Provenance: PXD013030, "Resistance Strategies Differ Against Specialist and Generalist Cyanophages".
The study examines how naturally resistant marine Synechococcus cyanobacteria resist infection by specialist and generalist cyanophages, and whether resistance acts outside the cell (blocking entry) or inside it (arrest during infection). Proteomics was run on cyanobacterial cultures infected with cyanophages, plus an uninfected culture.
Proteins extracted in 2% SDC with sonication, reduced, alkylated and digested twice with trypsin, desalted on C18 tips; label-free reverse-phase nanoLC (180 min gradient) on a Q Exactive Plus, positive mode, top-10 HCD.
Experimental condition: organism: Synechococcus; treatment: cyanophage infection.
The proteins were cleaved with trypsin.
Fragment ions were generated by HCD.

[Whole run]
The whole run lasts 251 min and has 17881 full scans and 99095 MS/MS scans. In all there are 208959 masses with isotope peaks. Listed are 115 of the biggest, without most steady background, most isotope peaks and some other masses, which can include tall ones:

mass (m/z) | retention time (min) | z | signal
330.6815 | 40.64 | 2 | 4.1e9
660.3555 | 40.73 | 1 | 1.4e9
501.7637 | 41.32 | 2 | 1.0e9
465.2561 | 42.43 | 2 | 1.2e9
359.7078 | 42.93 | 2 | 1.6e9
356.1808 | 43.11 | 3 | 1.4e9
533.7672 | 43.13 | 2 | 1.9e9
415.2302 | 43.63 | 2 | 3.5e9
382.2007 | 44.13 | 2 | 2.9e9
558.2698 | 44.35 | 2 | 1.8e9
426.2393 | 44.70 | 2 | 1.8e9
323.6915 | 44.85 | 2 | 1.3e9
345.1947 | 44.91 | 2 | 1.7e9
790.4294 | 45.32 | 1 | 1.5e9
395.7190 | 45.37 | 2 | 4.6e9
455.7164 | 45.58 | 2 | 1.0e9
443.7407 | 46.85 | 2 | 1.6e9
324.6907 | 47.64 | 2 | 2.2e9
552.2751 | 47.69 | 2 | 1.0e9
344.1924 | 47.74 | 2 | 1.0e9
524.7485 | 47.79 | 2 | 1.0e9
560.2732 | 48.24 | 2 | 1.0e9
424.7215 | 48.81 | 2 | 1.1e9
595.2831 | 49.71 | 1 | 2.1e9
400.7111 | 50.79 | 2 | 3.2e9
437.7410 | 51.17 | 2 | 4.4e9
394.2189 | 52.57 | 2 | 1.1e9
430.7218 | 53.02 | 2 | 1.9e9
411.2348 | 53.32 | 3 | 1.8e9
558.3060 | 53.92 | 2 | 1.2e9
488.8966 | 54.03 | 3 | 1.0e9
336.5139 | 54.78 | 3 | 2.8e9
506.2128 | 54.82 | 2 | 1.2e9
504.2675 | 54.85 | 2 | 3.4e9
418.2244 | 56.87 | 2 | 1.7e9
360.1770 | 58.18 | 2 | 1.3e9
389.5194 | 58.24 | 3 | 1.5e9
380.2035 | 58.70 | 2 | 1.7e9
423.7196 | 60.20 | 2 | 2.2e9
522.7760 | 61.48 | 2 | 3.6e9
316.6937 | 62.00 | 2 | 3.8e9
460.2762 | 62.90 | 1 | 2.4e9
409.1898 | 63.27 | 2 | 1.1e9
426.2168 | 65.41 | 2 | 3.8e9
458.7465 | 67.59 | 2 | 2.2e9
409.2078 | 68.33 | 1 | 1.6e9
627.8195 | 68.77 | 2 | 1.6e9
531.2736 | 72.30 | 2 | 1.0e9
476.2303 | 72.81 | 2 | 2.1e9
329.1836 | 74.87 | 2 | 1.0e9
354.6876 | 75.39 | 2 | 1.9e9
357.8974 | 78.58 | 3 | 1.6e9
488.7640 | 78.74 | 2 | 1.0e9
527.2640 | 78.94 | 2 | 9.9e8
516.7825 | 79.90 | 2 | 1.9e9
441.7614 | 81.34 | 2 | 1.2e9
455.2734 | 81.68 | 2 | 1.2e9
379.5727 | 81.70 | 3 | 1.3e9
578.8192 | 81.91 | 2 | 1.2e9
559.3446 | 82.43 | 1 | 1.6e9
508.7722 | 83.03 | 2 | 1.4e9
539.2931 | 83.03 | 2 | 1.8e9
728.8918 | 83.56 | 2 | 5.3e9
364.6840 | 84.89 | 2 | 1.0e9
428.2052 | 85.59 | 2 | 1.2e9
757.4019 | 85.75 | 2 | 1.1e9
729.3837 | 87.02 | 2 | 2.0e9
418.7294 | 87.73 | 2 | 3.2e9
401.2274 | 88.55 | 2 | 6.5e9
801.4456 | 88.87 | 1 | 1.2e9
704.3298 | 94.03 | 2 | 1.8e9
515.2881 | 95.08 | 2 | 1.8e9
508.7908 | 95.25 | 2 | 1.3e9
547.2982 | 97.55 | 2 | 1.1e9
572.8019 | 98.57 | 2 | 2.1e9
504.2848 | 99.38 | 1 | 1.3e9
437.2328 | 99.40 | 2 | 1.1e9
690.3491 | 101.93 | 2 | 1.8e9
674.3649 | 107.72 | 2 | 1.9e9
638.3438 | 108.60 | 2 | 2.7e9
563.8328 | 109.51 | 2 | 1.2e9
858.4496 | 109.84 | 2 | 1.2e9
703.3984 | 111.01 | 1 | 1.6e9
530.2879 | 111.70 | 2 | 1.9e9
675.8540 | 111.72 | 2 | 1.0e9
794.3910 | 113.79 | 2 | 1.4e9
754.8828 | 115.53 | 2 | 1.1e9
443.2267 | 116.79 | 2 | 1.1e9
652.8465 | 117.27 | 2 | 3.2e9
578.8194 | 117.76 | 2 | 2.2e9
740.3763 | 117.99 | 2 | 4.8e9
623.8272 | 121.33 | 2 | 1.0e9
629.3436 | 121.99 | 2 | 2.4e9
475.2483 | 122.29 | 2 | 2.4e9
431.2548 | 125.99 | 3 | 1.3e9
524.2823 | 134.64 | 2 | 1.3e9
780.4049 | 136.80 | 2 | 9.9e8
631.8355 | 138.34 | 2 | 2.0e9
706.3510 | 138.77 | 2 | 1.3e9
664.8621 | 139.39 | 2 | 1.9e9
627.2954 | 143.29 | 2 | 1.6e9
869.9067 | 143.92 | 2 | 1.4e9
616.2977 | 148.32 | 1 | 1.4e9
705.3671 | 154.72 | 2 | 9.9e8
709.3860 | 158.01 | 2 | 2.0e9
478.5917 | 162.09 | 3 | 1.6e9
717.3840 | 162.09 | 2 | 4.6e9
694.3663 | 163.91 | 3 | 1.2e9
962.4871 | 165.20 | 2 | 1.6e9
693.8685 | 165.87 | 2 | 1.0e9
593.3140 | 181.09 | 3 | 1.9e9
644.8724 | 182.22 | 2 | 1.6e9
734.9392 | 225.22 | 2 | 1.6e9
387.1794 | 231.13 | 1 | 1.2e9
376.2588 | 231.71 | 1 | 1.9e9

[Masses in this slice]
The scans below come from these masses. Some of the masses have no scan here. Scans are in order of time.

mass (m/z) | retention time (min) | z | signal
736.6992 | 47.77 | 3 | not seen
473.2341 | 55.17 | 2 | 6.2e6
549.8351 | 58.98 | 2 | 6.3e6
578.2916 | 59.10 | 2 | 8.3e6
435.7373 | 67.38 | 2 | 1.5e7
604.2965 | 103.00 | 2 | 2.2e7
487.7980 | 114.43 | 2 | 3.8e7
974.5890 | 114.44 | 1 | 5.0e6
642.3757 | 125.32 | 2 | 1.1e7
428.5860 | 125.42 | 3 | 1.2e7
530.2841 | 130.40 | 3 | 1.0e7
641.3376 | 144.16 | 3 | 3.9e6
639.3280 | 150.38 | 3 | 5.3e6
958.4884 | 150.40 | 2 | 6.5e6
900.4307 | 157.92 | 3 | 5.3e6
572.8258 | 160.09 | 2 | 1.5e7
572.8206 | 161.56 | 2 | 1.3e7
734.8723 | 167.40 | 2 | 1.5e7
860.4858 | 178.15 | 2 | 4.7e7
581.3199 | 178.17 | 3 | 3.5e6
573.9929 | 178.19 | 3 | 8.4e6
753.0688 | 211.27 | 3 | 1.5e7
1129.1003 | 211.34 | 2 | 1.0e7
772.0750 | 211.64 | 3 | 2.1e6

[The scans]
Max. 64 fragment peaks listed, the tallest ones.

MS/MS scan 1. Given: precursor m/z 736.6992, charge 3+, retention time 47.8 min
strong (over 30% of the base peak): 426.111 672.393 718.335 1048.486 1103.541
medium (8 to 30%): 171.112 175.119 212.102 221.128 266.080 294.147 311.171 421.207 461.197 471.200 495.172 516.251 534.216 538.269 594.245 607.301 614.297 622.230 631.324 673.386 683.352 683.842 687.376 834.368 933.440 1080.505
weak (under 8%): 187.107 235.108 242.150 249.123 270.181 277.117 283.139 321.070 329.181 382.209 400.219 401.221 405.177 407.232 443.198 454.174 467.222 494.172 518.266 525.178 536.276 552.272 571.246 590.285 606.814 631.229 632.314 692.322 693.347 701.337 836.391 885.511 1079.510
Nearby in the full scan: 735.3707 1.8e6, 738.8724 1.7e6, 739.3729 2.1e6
Putative IDs: unassigned

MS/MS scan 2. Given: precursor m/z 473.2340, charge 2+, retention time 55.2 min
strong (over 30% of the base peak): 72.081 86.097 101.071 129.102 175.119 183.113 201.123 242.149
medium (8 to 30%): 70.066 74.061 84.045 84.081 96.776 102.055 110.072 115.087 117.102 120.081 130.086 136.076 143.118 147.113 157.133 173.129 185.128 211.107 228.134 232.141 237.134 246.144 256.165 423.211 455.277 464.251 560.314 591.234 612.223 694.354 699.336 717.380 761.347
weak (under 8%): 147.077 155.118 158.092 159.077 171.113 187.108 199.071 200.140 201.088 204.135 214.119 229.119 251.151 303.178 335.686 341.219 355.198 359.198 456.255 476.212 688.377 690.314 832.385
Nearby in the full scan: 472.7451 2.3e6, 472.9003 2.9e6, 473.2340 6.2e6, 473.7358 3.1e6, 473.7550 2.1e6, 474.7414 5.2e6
Putative IDs: {"IAAVDEN(deam)GR": 0.98}
Matched peaks: 175.12 [y1], 232.14 [y2], 476.21 [y4], 591.23 [y5], 690.31 [y6], 761.35 [y7], 832.39 [y8], 185.13 [b2], 256.17 [b3], 158.09 [y1-NH3], 157.13 [a2], 242.15 [int. AAV], 72.08 [imm V], 84.05 [imm E-H2O], 86.10 [imm L/I], 102.06 [imm E]

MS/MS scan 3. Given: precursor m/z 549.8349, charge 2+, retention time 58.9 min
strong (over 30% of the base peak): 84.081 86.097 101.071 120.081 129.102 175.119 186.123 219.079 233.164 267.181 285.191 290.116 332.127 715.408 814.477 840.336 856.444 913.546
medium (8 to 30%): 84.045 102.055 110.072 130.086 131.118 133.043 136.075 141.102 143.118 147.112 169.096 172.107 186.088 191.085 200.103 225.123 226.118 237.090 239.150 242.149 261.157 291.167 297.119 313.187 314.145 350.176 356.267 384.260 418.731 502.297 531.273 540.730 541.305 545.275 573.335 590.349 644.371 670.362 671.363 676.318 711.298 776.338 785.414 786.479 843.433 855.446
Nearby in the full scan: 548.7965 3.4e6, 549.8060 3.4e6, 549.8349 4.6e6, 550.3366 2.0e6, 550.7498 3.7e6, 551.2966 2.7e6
Putative IDs: {"GKVVAAALQNK": 0.99}
Matched peaks: 147.11 [y1], 261.16 [y2], 502.30 [y4], 573.34 [y5], 644.37 [y6], 715.41 [y7], 814.48 [y8], 913.55 [y9], 186.12 [b2], 285.19 [b3], 384.26 [b4], 129.10 [y1-H2O], 130.09 [y1-NH3], 169.10 [b2-NH3], 267.18 [b3-H2O], 356.27 [a4], 242.15 [int. VAA], 313.19 [int. ALQ], 84.05 [imm Q-NH3], 84.08 [imm K-NH3], 86.10 [imm L/I], 101.07 [imm Q]

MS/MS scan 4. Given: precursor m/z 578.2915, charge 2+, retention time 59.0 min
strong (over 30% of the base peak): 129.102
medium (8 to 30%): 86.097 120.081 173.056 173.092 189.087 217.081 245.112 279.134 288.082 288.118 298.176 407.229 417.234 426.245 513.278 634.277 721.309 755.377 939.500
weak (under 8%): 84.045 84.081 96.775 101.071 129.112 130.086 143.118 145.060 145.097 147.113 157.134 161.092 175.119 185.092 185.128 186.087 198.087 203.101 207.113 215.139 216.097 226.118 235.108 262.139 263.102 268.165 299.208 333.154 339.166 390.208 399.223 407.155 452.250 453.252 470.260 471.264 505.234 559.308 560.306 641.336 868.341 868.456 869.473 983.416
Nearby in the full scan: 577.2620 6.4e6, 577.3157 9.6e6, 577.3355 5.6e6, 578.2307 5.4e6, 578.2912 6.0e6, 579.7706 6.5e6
Putative IDs: {"SEALNQSPGPR": 0.99}
Matched peaks: 175.12 [y1], 426.25 [y4], 513.28 [y5], 641.34 [y6], 755.38 [y7], 868.46 [y8], 939.50 [y9], 217.08 [b2], 288.12 [b3], 189.09 [a2], 339.17 [int. SPGP], 84.05 [imm E-H2O], 86.10 [imm L/I], 101.07 [imm Q], 129.11 [imm R]

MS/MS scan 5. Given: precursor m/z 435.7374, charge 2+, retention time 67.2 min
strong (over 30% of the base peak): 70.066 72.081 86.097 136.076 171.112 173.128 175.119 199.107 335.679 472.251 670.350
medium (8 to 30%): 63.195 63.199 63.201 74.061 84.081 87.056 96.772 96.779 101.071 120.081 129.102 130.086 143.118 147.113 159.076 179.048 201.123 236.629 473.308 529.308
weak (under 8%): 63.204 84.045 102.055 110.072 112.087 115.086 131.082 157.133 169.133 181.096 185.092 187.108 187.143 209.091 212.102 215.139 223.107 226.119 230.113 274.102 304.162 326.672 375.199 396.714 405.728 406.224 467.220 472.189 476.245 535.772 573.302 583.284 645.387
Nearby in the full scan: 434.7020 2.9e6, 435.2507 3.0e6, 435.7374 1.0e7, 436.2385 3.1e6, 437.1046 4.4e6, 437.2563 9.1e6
Putative IDs: {"SIPTPAER": 0.99}
Matched peaks: 175.12 [y1], 304.16 [y2], 375.20 [y3], 472.25 [y4], 236.63 [y4^2], 573.30 [y5], 670.35 [y6], 335.68 [y6^2], 201.12 [b2], 326.67 [y6-H2O^2], 173.13 [a2], 171.11 [int. PT-CO], 181.10 [int. PT-H2O], 199.11 [int. PT], 70.07 [imm P], 74.06 [imm T], 84.05 [imm E-H2O], 86.10 [imm L/I], 102.06 [imm E], 112.09 [imm R-NH3]

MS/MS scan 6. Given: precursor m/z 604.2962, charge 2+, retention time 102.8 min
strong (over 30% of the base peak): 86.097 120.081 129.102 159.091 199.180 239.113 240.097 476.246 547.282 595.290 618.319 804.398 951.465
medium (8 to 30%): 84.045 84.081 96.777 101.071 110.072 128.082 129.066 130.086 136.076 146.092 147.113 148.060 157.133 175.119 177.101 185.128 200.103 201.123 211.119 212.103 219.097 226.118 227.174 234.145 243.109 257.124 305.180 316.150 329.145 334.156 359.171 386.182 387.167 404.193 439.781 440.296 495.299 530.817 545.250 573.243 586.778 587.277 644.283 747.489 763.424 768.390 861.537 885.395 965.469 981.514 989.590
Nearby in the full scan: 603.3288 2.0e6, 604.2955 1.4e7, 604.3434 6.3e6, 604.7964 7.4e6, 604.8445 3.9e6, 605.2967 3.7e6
Putative IDs: {"QQFWAAGNASK": 0.99}
Matched peaks: 147.11 [y1], 234.15 [y2], 305.18 [y3], 476.25 [y5], 547.28 [y6], 618.32 [y7], 804.40 [y8], 951.47 [y9], 257.12 [b2], 404.19 [b3], 129.10 [y1-H2O], 130.09 [y1-NH3], 239.11 [b2-H2O], 240.10 [b2-NH3], 386.18 [b3-H2O], 387.17 [b3-NH3], 573.24 [b4-NH3], 644.28 [b5-NH3], 885.40 [b8-H2O], 101.07 [a1], 595.29 [precursor-H2O^2], 129.07 [int. AG], 200.10 [int. AAG], 243.11 [int. AGN], 334.16 [int. FW], 84.05 [imm Q-NH3], 84.08 [imm K-NH3], 120.08 [imm F], 159.09 [imm W]

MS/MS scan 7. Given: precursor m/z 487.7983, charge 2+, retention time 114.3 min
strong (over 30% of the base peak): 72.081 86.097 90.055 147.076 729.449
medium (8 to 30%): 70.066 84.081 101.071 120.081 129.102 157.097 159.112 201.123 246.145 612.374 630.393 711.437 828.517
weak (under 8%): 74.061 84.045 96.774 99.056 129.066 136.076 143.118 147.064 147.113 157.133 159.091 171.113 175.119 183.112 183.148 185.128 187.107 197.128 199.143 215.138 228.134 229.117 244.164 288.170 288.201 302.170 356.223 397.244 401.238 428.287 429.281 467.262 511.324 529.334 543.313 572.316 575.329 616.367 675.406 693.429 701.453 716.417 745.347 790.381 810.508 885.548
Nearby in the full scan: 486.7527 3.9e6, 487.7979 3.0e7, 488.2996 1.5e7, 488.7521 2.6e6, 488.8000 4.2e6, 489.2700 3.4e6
Putative IDs: {"KSVITTVVGA": 0.99}
Matched peaks: 90.06 [y1], 147.08 [y2], 246.15 [y3], 428.29 [b4], 529.33 [b5], 729.45 [b7], 828.52 [b8], 885.55 [b9], 129.07 [y2-H2O], 228.13 [y3-H2O], 511.32 [b5-H2O], 612.37 [b6-H2O], 711.44 [b7-H2O], 356.22 [b7-H2O^2], 810.51 [b8-H2O], 701.45 [a7], 129.10 [int. VG-CO], 157.10 [int. VG], 159.11 [int. SV-CO], 183.11 [int. TV-H2O], 187.11 [int. SV], 197.13 [int. IT-H2O], 199.14 [int. VV], 201.12 [int. TV], 215.14 [int. IT], 302.17 [int. TTV], 401.24 [int. SVIT], 72.08 [imm V], 74.06 [imm T], 84.08 [imm K-NH3], 86.10 [imm L/I]

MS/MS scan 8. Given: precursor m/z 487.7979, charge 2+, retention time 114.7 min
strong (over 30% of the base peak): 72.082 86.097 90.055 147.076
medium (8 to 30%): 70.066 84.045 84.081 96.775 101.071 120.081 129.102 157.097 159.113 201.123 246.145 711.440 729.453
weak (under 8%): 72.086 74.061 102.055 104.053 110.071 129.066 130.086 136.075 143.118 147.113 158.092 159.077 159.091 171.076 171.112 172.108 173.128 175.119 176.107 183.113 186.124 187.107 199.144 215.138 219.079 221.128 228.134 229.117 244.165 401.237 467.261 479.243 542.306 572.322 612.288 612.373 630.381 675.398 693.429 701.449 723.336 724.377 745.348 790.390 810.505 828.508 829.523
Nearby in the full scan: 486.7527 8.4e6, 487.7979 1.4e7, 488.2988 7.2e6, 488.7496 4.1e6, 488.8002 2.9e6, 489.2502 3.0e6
The same precursor as scan 7 and at about the same time. The peaks in common include scan 7's b7, b8, y1, y2 and y3.
Putative IDs: {"KSVITTVVGA": 0.70, "other": 0.30}
Matched peaks: 90.06 [y1], 147.08 [y2], 246.15 [y3], 630.38 [b6], 729.45 [b7], 828.51 [b8], 129.07 [y2-H2O], 228.13 [y3-H2O], 612.37 [b6-H2O], 711.44 [b7-H2O], 810.51 [b8-H2O], 129.10 [int. VG-CO], 157.10 [int. VG], 159.11 [int. SV-CO], 173.13 [int. TV-CO], 183.11 [int. TV-H2O], 187.11 [int. SV], 199.14 [int. VV], 201.12 [int. TV], 215.14 [int. IT], 401.24 [int. SVIT], 72.08 [imm V], 74.06 [imm T], 84.08 [imm K-NH3], 86.10 [imm L/I]

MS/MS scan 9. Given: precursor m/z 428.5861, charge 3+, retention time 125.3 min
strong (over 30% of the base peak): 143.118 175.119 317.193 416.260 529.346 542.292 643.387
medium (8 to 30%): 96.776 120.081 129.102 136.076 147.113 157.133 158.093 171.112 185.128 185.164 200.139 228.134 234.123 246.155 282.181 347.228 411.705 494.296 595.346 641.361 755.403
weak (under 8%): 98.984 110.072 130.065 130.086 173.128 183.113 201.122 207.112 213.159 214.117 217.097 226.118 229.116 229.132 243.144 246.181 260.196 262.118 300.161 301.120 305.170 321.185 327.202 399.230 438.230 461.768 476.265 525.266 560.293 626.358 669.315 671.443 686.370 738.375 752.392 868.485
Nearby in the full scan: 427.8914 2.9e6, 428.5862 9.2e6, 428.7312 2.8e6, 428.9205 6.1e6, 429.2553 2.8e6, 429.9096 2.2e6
Putative IDs: {"NKADLVNLVAAR": 0.98}
Matched peaks: 175.12 [y1], 246.16 [y2], 317.19 [y3], 416.26 [y4], 529.35 [y5], 643.39 [y6], 243.14 [b2], 542.29 [b5], 641.36 [b6], 321.19 [b6^2], 755.40 [b7], 868.49 [b8], 158.09 [y1-NH3], 229.13 [y2-NH3], 399.23 [y4-NH3], 626.36 [y6-NH3], 226.12 [b2-NH3], 525.27 [b5-NH3], 738.38 [b7-NH3], 143.12 [int. VA-CO], 171.11 [int. VA], 185.16 [int. LV-CO], 200.14 [int. KA], 201.12 [int. DL-CO], 213.16 [int. LV], 214.12 [int. VN], 228.13 [int. NL], 229.12 [int. DL], 327.20 [int. LVN]

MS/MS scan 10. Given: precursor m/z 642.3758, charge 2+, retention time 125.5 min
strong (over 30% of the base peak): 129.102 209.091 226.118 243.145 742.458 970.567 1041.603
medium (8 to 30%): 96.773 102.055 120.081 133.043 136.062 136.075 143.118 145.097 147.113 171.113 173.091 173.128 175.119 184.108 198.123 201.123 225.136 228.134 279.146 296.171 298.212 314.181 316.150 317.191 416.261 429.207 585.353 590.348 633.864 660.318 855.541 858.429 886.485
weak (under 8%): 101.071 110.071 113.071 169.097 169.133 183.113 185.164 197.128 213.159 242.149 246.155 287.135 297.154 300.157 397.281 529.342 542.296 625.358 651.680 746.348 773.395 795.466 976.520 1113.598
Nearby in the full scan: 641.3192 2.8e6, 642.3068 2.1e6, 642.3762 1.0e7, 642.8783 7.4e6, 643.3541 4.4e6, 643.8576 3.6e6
The same neutral mass as scan 9, at another charge and at about the same time. Shared peaks include that scan's b2, b5, y1, y2, y3, y4 and y5.
Putative IDs: {"NKADLVNLVAAR": 0.99}
Matched peaks: 175.12 [y1], 246.16 [y2], 317.19 [y3], 416.26 [y4], 529.34 [y5], 742.46 [y7], 855.54 [y8], 970.57 [y9], 1041.60 [y10], 585.35 [y11^2], 243.15 [b2], 314.18 [b3], 429.21 [b4], 542.30 [b5], 225.14 [b2-H2O], 226.12 [b2-NH3], 296.17 [b3-H2O], 297.15 [b3-NH3], 633.86 [precursor-NH3^2], 143.12 [int. VA-CO], 171.11 [int. VA], 185.16 [int. LV-CO], 213.16 [int. LV], 228.13 [int. NL], 242.15 [int. VAA], 300.16 [int. ADL]

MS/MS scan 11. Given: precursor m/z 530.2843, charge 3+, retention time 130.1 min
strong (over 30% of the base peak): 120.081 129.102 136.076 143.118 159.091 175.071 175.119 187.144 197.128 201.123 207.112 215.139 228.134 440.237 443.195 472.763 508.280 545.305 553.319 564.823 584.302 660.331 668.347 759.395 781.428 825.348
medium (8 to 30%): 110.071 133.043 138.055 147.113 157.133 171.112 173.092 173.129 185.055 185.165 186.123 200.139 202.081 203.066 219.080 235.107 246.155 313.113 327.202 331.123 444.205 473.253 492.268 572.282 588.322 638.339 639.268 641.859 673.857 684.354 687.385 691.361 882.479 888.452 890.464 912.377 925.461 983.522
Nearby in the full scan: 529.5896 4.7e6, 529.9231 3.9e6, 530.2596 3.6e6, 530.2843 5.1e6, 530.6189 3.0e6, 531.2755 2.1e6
Putative IDs: {"ELAM(ox)IAGKVDGLEAR": 0.99}
Matched peaks: 175.12 [y1], 246.16 [y2], 545.31 [y5], 660.33 [y6], 759.40 [y7], 472.76 [y9^2], 508.28 [y10^2], 564.82 [y11^2], 638.34 [y12^2], 673.86 [y13^2], 641.86 [y13-CH4SO^2], 443.20 [b4-H2O], 215.14 [a2]
Probably mixed in: DSQLC(cam)TTLDLGAHR, charge 3, m/z 529.59; its peaks: 203.07 [b2], 331.12 [b3], 440.24 [y4], 444.21 [b4], 553.32 [y5], 668.35 [y6], 781.43 [y7], 882.48 [y8], 983.52 [y9]

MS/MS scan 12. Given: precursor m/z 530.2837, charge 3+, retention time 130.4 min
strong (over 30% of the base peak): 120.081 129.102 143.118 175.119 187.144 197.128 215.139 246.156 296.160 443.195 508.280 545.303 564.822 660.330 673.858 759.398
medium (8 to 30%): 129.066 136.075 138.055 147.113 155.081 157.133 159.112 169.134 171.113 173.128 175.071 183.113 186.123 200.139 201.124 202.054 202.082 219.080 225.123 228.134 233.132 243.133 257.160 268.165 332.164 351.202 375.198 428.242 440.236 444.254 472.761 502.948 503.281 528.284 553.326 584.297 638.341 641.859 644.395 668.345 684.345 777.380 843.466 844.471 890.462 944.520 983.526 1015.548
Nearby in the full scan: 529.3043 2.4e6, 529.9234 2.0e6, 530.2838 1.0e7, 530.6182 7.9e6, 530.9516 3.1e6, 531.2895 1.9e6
Same precursor as scan 11 and at about the same time. Recurring here: that scan's y5, y6, y7, y9^2, y10^2, y11^2, y12^2 and y13^2.
Putative IDs: {"ELAM(ox)IAGKVDGLEAR": 0.99}
Matched peaks: 175.12 [y1], 246.16 [y2], 375.20 [y3], 545.30 [y5], 660.33 [y6], 759.40 [y7], 444.25 [y8^2], 944.52 [y9], 472.76 [y9^2], 1015.55 [y10], 508.28 [y10^2], 564.82 [y11^2], 638.34 [y12^2], 673.86 [y13^2], 243.13 [b2], 641.86 [y13-CH4SO^2], 225.12 [b2-H2O], 296.16 [b3-H2O], 443.20 [b4-H2O], 215.14 [a2], 129.07 [int. AG], 143.12 [int. GL-CO], 171.11 [int. GL], 186.12 [int. GK], 219.08 [int. AM(ox)], 257.16 [int. AGK], 332.16 [int. LAM(ox)]

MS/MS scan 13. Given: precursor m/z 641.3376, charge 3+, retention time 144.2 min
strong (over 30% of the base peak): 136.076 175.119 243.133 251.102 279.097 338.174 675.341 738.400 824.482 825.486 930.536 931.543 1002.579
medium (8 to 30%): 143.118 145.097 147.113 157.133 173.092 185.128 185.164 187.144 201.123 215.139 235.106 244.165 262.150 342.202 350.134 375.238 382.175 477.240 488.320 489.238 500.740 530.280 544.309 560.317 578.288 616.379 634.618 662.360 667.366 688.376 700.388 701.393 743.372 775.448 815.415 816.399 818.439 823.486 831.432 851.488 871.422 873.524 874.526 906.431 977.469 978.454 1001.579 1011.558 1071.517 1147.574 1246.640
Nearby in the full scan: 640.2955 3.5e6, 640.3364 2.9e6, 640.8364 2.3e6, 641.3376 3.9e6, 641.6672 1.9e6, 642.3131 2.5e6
Putative IDs: {"KPLM(ox)DAAQEAIANLQHR": 0.90}
Matched peaks: 175.12 [y1], 667.37 [y5], 738.40 [y6], 851.49 [y7], 743.37 [b7], 871.42 [b8], 500.74 [b9^2], 1071.52 [b10]

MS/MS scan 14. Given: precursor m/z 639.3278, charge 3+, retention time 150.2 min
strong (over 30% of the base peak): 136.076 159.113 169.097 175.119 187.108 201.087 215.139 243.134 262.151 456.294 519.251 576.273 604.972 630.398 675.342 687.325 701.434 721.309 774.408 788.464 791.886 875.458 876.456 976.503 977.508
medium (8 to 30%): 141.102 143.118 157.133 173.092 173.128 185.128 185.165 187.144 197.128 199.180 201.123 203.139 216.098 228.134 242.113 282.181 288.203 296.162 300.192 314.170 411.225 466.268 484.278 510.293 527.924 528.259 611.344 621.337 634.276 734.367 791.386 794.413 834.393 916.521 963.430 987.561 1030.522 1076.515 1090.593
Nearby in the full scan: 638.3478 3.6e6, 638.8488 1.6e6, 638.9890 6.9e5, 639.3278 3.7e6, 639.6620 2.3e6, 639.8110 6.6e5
Putative IDs: {"EALEASQAEAQSAGTALLR": 0.99}
Matched peaks: 175.12 [y1], 288.20 [y2], 630.40 [y6], 701.43 [y7], 788.46 [y8], 916.52 [y9], 987.56 [y10], 201.09 [b2], 314.17 [b3], 296.16 [b3-H2O], 173.09 [a2]

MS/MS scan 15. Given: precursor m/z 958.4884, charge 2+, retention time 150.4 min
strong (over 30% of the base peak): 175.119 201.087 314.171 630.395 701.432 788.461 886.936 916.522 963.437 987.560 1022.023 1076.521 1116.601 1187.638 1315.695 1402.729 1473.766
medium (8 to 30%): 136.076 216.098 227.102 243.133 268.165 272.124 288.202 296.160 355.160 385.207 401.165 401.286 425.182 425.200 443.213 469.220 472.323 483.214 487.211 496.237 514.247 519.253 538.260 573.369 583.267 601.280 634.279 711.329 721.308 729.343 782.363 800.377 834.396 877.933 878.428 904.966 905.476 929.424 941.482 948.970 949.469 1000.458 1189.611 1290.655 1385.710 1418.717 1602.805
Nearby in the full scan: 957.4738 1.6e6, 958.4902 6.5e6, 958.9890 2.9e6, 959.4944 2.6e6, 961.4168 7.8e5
Same neutral mass as scan 14, at another charge and at about the same time. The peaks in common include that scan's b3, y1, y2, y6, y7, y8, y9 and y10.
Putative IDs: {"EALEASQAEAQSAGTALLR": 0.99}
Matched peaks: 175.12 [y1], 288.20 [y2], 401.29 [y3], 472.32 [y4], 573.37 [y5], 630.40 [y6], 701.43 [y7], 788.46 [y8], 916.52 [y9], 987.56 [y10], 1116.60 [y11], 1187.64 [y12], 1315.70 [y13], 1402.73 [y14], 1473.77 [y15], 1602.81 [y16], 201.09 [b2], 314.17 [b3], 443.21 [b4], 514.25 [b5], 601.28 [b6], 729.34 [b7], 800.38 [b8], 929.42 [b9], 1000.46 [b10], 1385.71 [y14-NH3], 296.16 [b3-H2O], 425.20 [b4-H2O], 496.24 [b5-H2O], 583.27 [b6-H2O], 711.33 [b7-H2O], 782.36 [b8-H2O], 216.10 [int. SQ], 243.13 [int. LE], 272.12 [int. AEA], 385.21 [int. ALEA]

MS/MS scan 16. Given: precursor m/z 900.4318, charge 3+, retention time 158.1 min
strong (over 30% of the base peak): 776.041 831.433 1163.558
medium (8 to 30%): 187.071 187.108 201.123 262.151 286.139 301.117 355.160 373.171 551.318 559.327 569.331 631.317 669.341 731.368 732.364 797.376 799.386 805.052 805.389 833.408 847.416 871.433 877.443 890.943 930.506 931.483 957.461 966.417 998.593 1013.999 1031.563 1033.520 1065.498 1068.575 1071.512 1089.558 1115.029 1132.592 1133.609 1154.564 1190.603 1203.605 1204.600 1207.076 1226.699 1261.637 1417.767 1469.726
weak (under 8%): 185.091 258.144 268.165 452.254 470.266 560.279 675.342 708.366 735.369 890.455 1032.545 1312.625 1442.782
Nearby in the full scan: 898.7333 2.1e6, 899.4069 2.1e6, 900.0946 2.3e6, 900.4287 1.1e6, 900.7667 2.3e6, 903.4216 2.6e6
Putative IDs: {"ADVSPSDLC(cam)GVQAHATGTSLGDLAEAR via the M+1 peak": 0.99}
Matched peaks: 559.33 [y5], 731.37 [y7], 931.48 [y9], 1032.55 [y10], 1089.56 [y11], 1190.60 [y12], 1261.64 [y13], 631.32 [y13^2], 1469.73 [y15], 735.37 [y15^2], 877.44 [y18^2], 957.46 [y19^2], 1014.00 [y20^2], 1071.51 [y21^2], 1115.03 [y22^2], 1163.56 [y23^2], 1207.08 [y24^2], 805.05 [y24^3], 187.07 [b2], 286.14 [b3], 373.17 [b4], 1154.56 [y23-H2O^2], 355.16 [b4-H2O], 258.14 [a3], 185.09 [int. SP], 187.11 [int. VS], 201.12 [int. SL], 805.39 [y24^3 M+1]

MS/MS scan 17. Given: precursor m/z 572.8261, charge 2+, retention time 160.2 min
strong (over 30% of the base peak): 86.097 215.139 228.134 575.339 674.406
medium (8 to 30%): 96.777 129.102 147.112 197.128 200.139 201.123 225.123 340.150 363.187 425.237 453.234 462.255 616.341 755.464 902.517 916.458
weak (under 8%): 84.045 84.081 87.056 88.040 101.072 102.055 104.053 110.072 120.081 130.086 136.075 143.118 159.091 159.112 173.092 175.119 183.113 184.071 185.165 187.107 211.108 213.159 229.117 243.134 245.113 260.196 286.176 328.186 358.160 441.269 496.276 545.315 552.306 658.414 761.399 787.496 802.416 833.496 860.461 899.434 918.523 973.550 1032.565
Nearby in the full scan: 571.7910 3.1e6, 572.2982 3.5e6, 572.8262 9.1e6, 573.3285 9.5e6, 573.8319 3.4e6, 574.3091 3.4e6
Putative IDs: {"ELDLVLVSEK": 0.99}
Matched peaks: 147.11 [y1], 363.19 [y3], 462.26 [y4], 575.34 [y5], 674.41 [y6], 787.50 [y7], 902.52 [y8], 243.13 [b2], 358.16 [b3], 129.10 [y1-H2O], 130.09 [y1-NH3], 225.12 [b2-H2O], 340.15 [b3-H2O], 453.23 [b4-H2O], 552.31 [b5-H2O], 102.06 [a1], 215.14 [a2], 159.11 [int. VS-CO], 185.17 [int. LV-CO], 187.11 [int. VS], 201.12 [int. LD-CO], 213.16 [int. LV], 229.12 [int. LD], 328.19 [int. DLV], 441.27 [int. LDLV], 84.05 [imm E-H2O], 84.08 [imm K-NH3], 86.10 [imm L/I], 88.04 [imm D]

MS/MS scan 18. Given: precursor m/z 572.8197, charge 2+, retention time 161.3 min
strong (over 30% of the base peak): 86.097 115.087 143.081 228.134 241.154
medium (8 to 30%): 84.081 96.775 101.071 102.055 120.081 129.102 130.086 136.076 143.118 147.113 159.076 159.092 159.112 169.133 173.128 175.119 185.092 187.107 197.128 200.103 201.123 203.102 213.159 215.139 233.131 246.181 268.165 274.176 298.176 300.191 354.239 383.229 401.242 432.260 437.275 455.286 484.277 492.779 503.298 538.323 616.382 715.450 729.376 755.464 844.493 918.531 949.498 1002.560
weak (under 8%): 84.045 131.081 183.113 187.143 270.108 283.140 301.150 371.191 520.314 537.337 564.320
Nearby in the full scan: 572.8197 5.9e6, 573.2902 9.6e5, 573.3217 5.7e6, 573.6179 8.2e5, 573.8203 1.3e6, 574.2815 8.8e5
Putative IDs: {"AAGTEVLAWVK": 0.99}
Matched peaks: 147.11 [y1], 246.18 [y2], 432.26 [y3], 503.30 [y4], 616.38 [y5], 715.45 [y6], 844.49 [y7], 1002.56 [y9], 143.08 [b2], 200.10 [b3], 301.15 [b4], 129.10 [y1-H2O], 130.09 [y1-NH3], 492.78 [y9-H2O^2], 283.14 [b4-H2O], 115.09 [a2], 84.05 [imm E-H2O], 84.08 [imm K-NH3], 86.10 [imm L/I], 102.06 [imm E], 159.09 [imm W]

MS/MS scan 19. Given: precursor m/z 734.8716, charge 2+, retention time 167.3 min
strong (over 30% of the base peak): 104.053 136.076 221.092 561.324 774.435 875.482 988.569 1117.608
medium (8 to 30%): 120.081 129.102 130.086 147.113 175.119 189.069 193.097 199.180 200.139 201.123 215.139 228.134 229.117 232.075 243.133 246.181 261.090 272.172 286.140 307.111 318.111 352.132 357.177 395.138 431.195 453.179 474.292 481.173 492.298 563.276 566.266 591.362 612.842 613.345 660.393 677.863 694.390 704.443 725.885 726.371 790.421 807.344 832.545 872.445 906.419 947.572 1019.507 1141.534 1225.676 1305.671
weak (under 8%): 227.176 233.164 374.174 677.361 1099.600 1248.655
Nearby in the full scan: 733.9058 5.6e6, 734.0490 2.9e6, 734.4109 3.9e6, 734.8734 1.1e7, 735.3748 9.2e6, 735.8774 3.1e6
Putative IDs: {"YGMELTNVSDIVK": 0.99}
Matched peaks: 147.11 [y1], 246.18 [y2], 474.29 [y4], 561.32 [y5], 660.39 [y6], 774.44 [y7], 875.48 [y8], 988.57 [y9], 1117.61 [y10], 1248.66 [y11], 1305.67 [y12], 221.09 [b2], 352.13 [b3], 481.17 [b4], 129.10 [y1-H2O], 130.09 [y1-NH3], 1099.60 [y10-H2O], 193.10 [a2], 453.18 [a4], 189.07 [int. GM], 201.12 [int. DI-CO], 215.14 [int. LT], 229.12 [int. DI], 243.13 [int. EL], 261.09 [int. ME], 318.11 [int. GME], 374.17 [int. MEL], 431.20 [int. GMEL], 104.05 [imm M], 136.08 [imm Y]

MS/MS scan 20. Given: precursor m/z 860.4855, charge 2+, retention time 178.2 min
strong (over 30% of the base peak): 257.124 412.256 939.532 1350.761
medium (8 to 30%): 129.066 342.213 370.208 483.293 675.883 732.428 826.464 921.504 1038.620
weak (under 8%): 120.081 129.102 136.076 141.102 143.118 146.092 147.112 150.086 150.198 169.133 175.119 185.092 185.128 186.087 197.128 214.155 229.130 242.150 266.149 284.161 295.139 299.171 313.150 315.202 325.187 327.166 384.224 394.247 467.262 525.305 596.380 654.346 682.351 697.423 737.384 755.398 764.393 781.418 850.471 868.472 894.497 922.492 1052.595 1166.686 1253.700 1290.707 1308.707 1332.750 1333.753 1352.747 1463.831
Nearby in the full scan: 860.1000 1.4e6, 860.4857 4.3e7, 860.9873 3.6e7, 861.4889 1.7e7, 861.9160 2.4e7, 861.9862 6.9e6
Putative IDs: {"AGQLPSQVLETLAPPAK": 0.99}
Matched peaks: 147.11 [y1], 315.20 [y3], 412.26 [y4], 483.29 [y5], 596.38 [y6], 697.42 [y7], 826.46 [y8], 1038.62 [y10], 1166.69 [y11], 1253.70 [y12], 1350.76 [y13], 675.88 [y13^2], 1463.83 [y14], 732.43 [y14^2], 129.07 [b2], 257.12 [b3], 370.21 [b4], 467.26 [b5], 682.35 [b7], 781.42 [b8], 894.50 [b9], 1308.71 [b13], 129.10 [y1-H2O], 394.25 [y4-H2O], 1332.75 [y13-H2O], 764.39 [b8-NH3], 1290.71 [b13-H2O], 229.13 [a3], 342.21 [a4], 185.09 [int. PS], 185.13 [int. LA], 186.09 [int. GQ], 214.16 [int. QL-CO], 242.15 [int. QL], 266.15 [int. APP], 295.14 [int. PSQ-H2O], 299.17 [int. GQL], 313.15 [int. PSQ], 525.31 [int. PSQVL], 654.35 [int. PSQVLE], 1333.75 [y13-H2O M+1]

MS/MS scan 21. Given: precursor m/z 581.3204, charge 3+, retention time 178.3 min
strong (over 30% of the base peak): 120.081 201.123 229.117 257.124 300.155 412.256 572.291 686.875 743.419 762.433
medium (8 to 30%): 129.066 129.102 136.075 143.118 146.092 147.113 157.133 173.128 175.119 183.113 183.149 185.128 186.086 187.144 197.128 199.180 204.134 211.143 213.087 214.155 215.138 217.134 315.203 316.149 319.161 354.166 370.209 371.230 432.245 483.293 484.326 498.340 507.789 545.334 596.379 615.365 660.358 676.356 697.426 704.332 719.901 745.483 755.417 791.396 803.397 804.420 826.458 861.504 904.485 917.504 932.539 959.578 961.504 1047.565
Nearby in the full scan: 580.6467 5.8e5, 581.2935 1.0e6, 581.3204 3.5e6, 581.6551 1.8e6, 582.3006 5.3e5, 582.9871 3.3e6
Putative IDs: unassigned

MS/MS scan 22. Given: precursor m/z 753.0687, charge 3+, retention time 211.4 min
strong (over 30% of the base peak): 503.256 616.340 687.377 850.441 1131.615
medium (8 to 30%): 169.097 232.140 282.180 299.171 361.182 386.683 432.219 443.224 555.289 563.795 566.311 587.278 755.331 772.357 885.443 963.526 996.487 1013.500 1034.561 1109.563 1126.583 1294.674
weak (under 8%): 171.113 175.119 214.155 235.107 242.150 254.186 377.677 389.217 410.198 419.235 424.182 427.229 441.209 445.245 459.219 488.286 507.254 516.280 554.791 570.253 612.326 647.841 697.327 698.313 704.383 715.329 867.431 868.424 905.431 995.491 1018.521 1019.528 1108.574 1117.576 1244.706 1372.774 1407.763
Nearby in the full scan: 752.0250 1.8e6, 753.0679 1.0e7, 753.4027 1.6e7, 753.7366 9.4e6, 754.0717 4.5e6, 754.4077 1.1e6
Putative IDs: {"QGSSVQQGLQLPAIYALAAEGR": 0.99}
Matched peaks: 175.12 [y1], 232.14 [y2], 361.18 [y3], 432.22 [y4], 503.26 [y5], 616.34 [y6], 687.38 [y7], 850.44 [y8], 963.53 [y9], 1034.56 [y10], 1131.62 [y11], 566.31 [y11^2], 1244.71 [y12], 459.22 [b5], 587.28 [b6], 715.33 [b7], 772.36 [b8], 885.44 [b9], 1013.50 [b10], 1126.58 [b11], 1294.67 [b13], 1407.76 [b14], 441.21 [b5-H2O], 570.25 [b6-NH3], 697.33 [b7-H2O], 698.31 [b7-NH3], 755.33 [b8-NH3], 867.43 [b9-H2O], 995.49 [b10-H2O], 1108.57 [b11-H2O], 1109.56 [b11-NH3], 169.10 [int. PA], 171.11 [int. GL], 214.16 [int. LQ-CO], 235.11 [int. YA], 242.15 [int. LQ], 282.18 [int. LPA], 299.17 [int. QGL], 427.23 [int. QQGL], 443.22 [int. SVQQ], 445.25 [int. PAIY], 516.28 [int. PAIYA]

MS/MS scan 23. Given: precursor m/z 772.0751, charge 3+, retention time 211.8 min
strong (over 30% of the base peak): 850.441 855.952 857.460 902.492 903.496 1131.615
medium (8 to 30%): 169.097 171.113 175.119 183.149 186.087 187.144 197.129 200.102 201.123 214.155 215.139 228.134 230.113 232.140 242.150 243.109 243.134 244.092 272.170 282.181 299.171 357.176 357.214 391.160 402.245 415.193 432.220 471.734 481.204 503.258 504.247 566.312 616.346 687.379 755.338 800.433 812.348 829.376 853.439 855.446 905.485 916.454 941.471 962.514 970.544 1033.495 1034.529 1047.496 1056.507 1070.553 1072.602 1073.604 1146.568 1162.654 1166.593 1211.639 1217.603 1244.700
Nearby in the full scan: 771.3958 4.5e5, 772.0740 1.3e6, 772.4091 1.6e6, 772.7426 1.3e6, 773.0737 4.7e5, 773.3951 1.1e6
Against scan 22, the neutral mass is about 57.02 Da heavier. Recurring here: scan 22's y4, y5, y6, y7, y8, y11, y11^2 and y12. Shifted by that mass: that scan's b8 to 829.38.
Putative IDs: {"(cam)-QGSSVQQGLQLPAIYALAAEGR": 0.70, "other": 0.30}
Matched peaks: 175.12 [y1], 232.14 [y2], 432.22 [y4], 503.26 [y5], 616.35 [y6], 687.38 [y7], 850.44 [y8], 1131.62 [y11], 566.31 [y11^2], 1244.70 [y12], 186.09 [b1], 243.11 [b2], 829.38 [b8], 415.19 [y4-NH3], 755.34 [b7-NH3], 812.35 [b8-NH3], 282.18 [int. LPA], 299.17 [int. QGL]

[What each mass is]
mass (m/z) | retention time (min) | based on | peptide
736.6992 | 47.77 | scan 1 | not assigned
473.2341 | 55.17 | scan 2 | IAAVDEN(deam)GR
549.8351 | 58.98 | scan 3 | GKVVAAALQNK
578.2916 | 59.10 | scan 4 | SEALNQSPGPR
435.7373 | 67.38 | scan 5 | SIPTPAER
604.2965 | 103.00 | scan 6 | QQFWAAGNASK
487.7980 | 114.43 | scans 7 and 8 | KSVITTVVGA
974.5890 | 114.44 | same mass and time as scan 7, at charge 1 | KSVITTVVGA
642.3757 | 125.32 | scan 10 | NKADLVNLVAAR
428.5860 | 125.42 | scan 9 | NKADLVNLVAAR
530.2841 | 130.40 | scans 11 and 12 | ELAM(ox)IAGKVDGLEAR
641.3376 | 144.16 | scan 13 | KPLM(ox)DAAQEAIANLQHR
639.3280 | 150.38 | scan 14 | EALEASQAEAQSAGTALLR
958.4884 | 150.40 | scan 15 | EALEASQAEAQSAGTALLR
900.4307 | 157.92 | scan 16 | ADVSPSDLC(cam)GVQAHATGTSLGDLAEAR via the M+1 peak
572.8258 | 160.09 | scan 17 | ELDLVLVSEK
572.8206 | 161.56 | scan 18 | AAGTEVLAWVK
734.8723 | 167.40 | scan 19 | YGMELTNVSDIVK
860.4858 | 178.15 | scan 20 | AGQLPSQVLETLAPPAK
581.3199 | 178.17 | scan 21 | not assigned
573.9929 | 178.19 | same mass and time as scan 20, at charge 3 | AGQLPSQVLETLAPPAK
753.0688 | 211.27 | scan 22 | QGSSVQQGLQLPAIYALAAEGR
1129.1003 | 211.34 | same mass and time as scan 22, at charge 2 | QGSSVQQGLQLPAIYALAAEGR
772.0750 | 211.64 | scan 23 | (cam)-QGSSVQQGLQLPAIYALAAEGR (uncertain)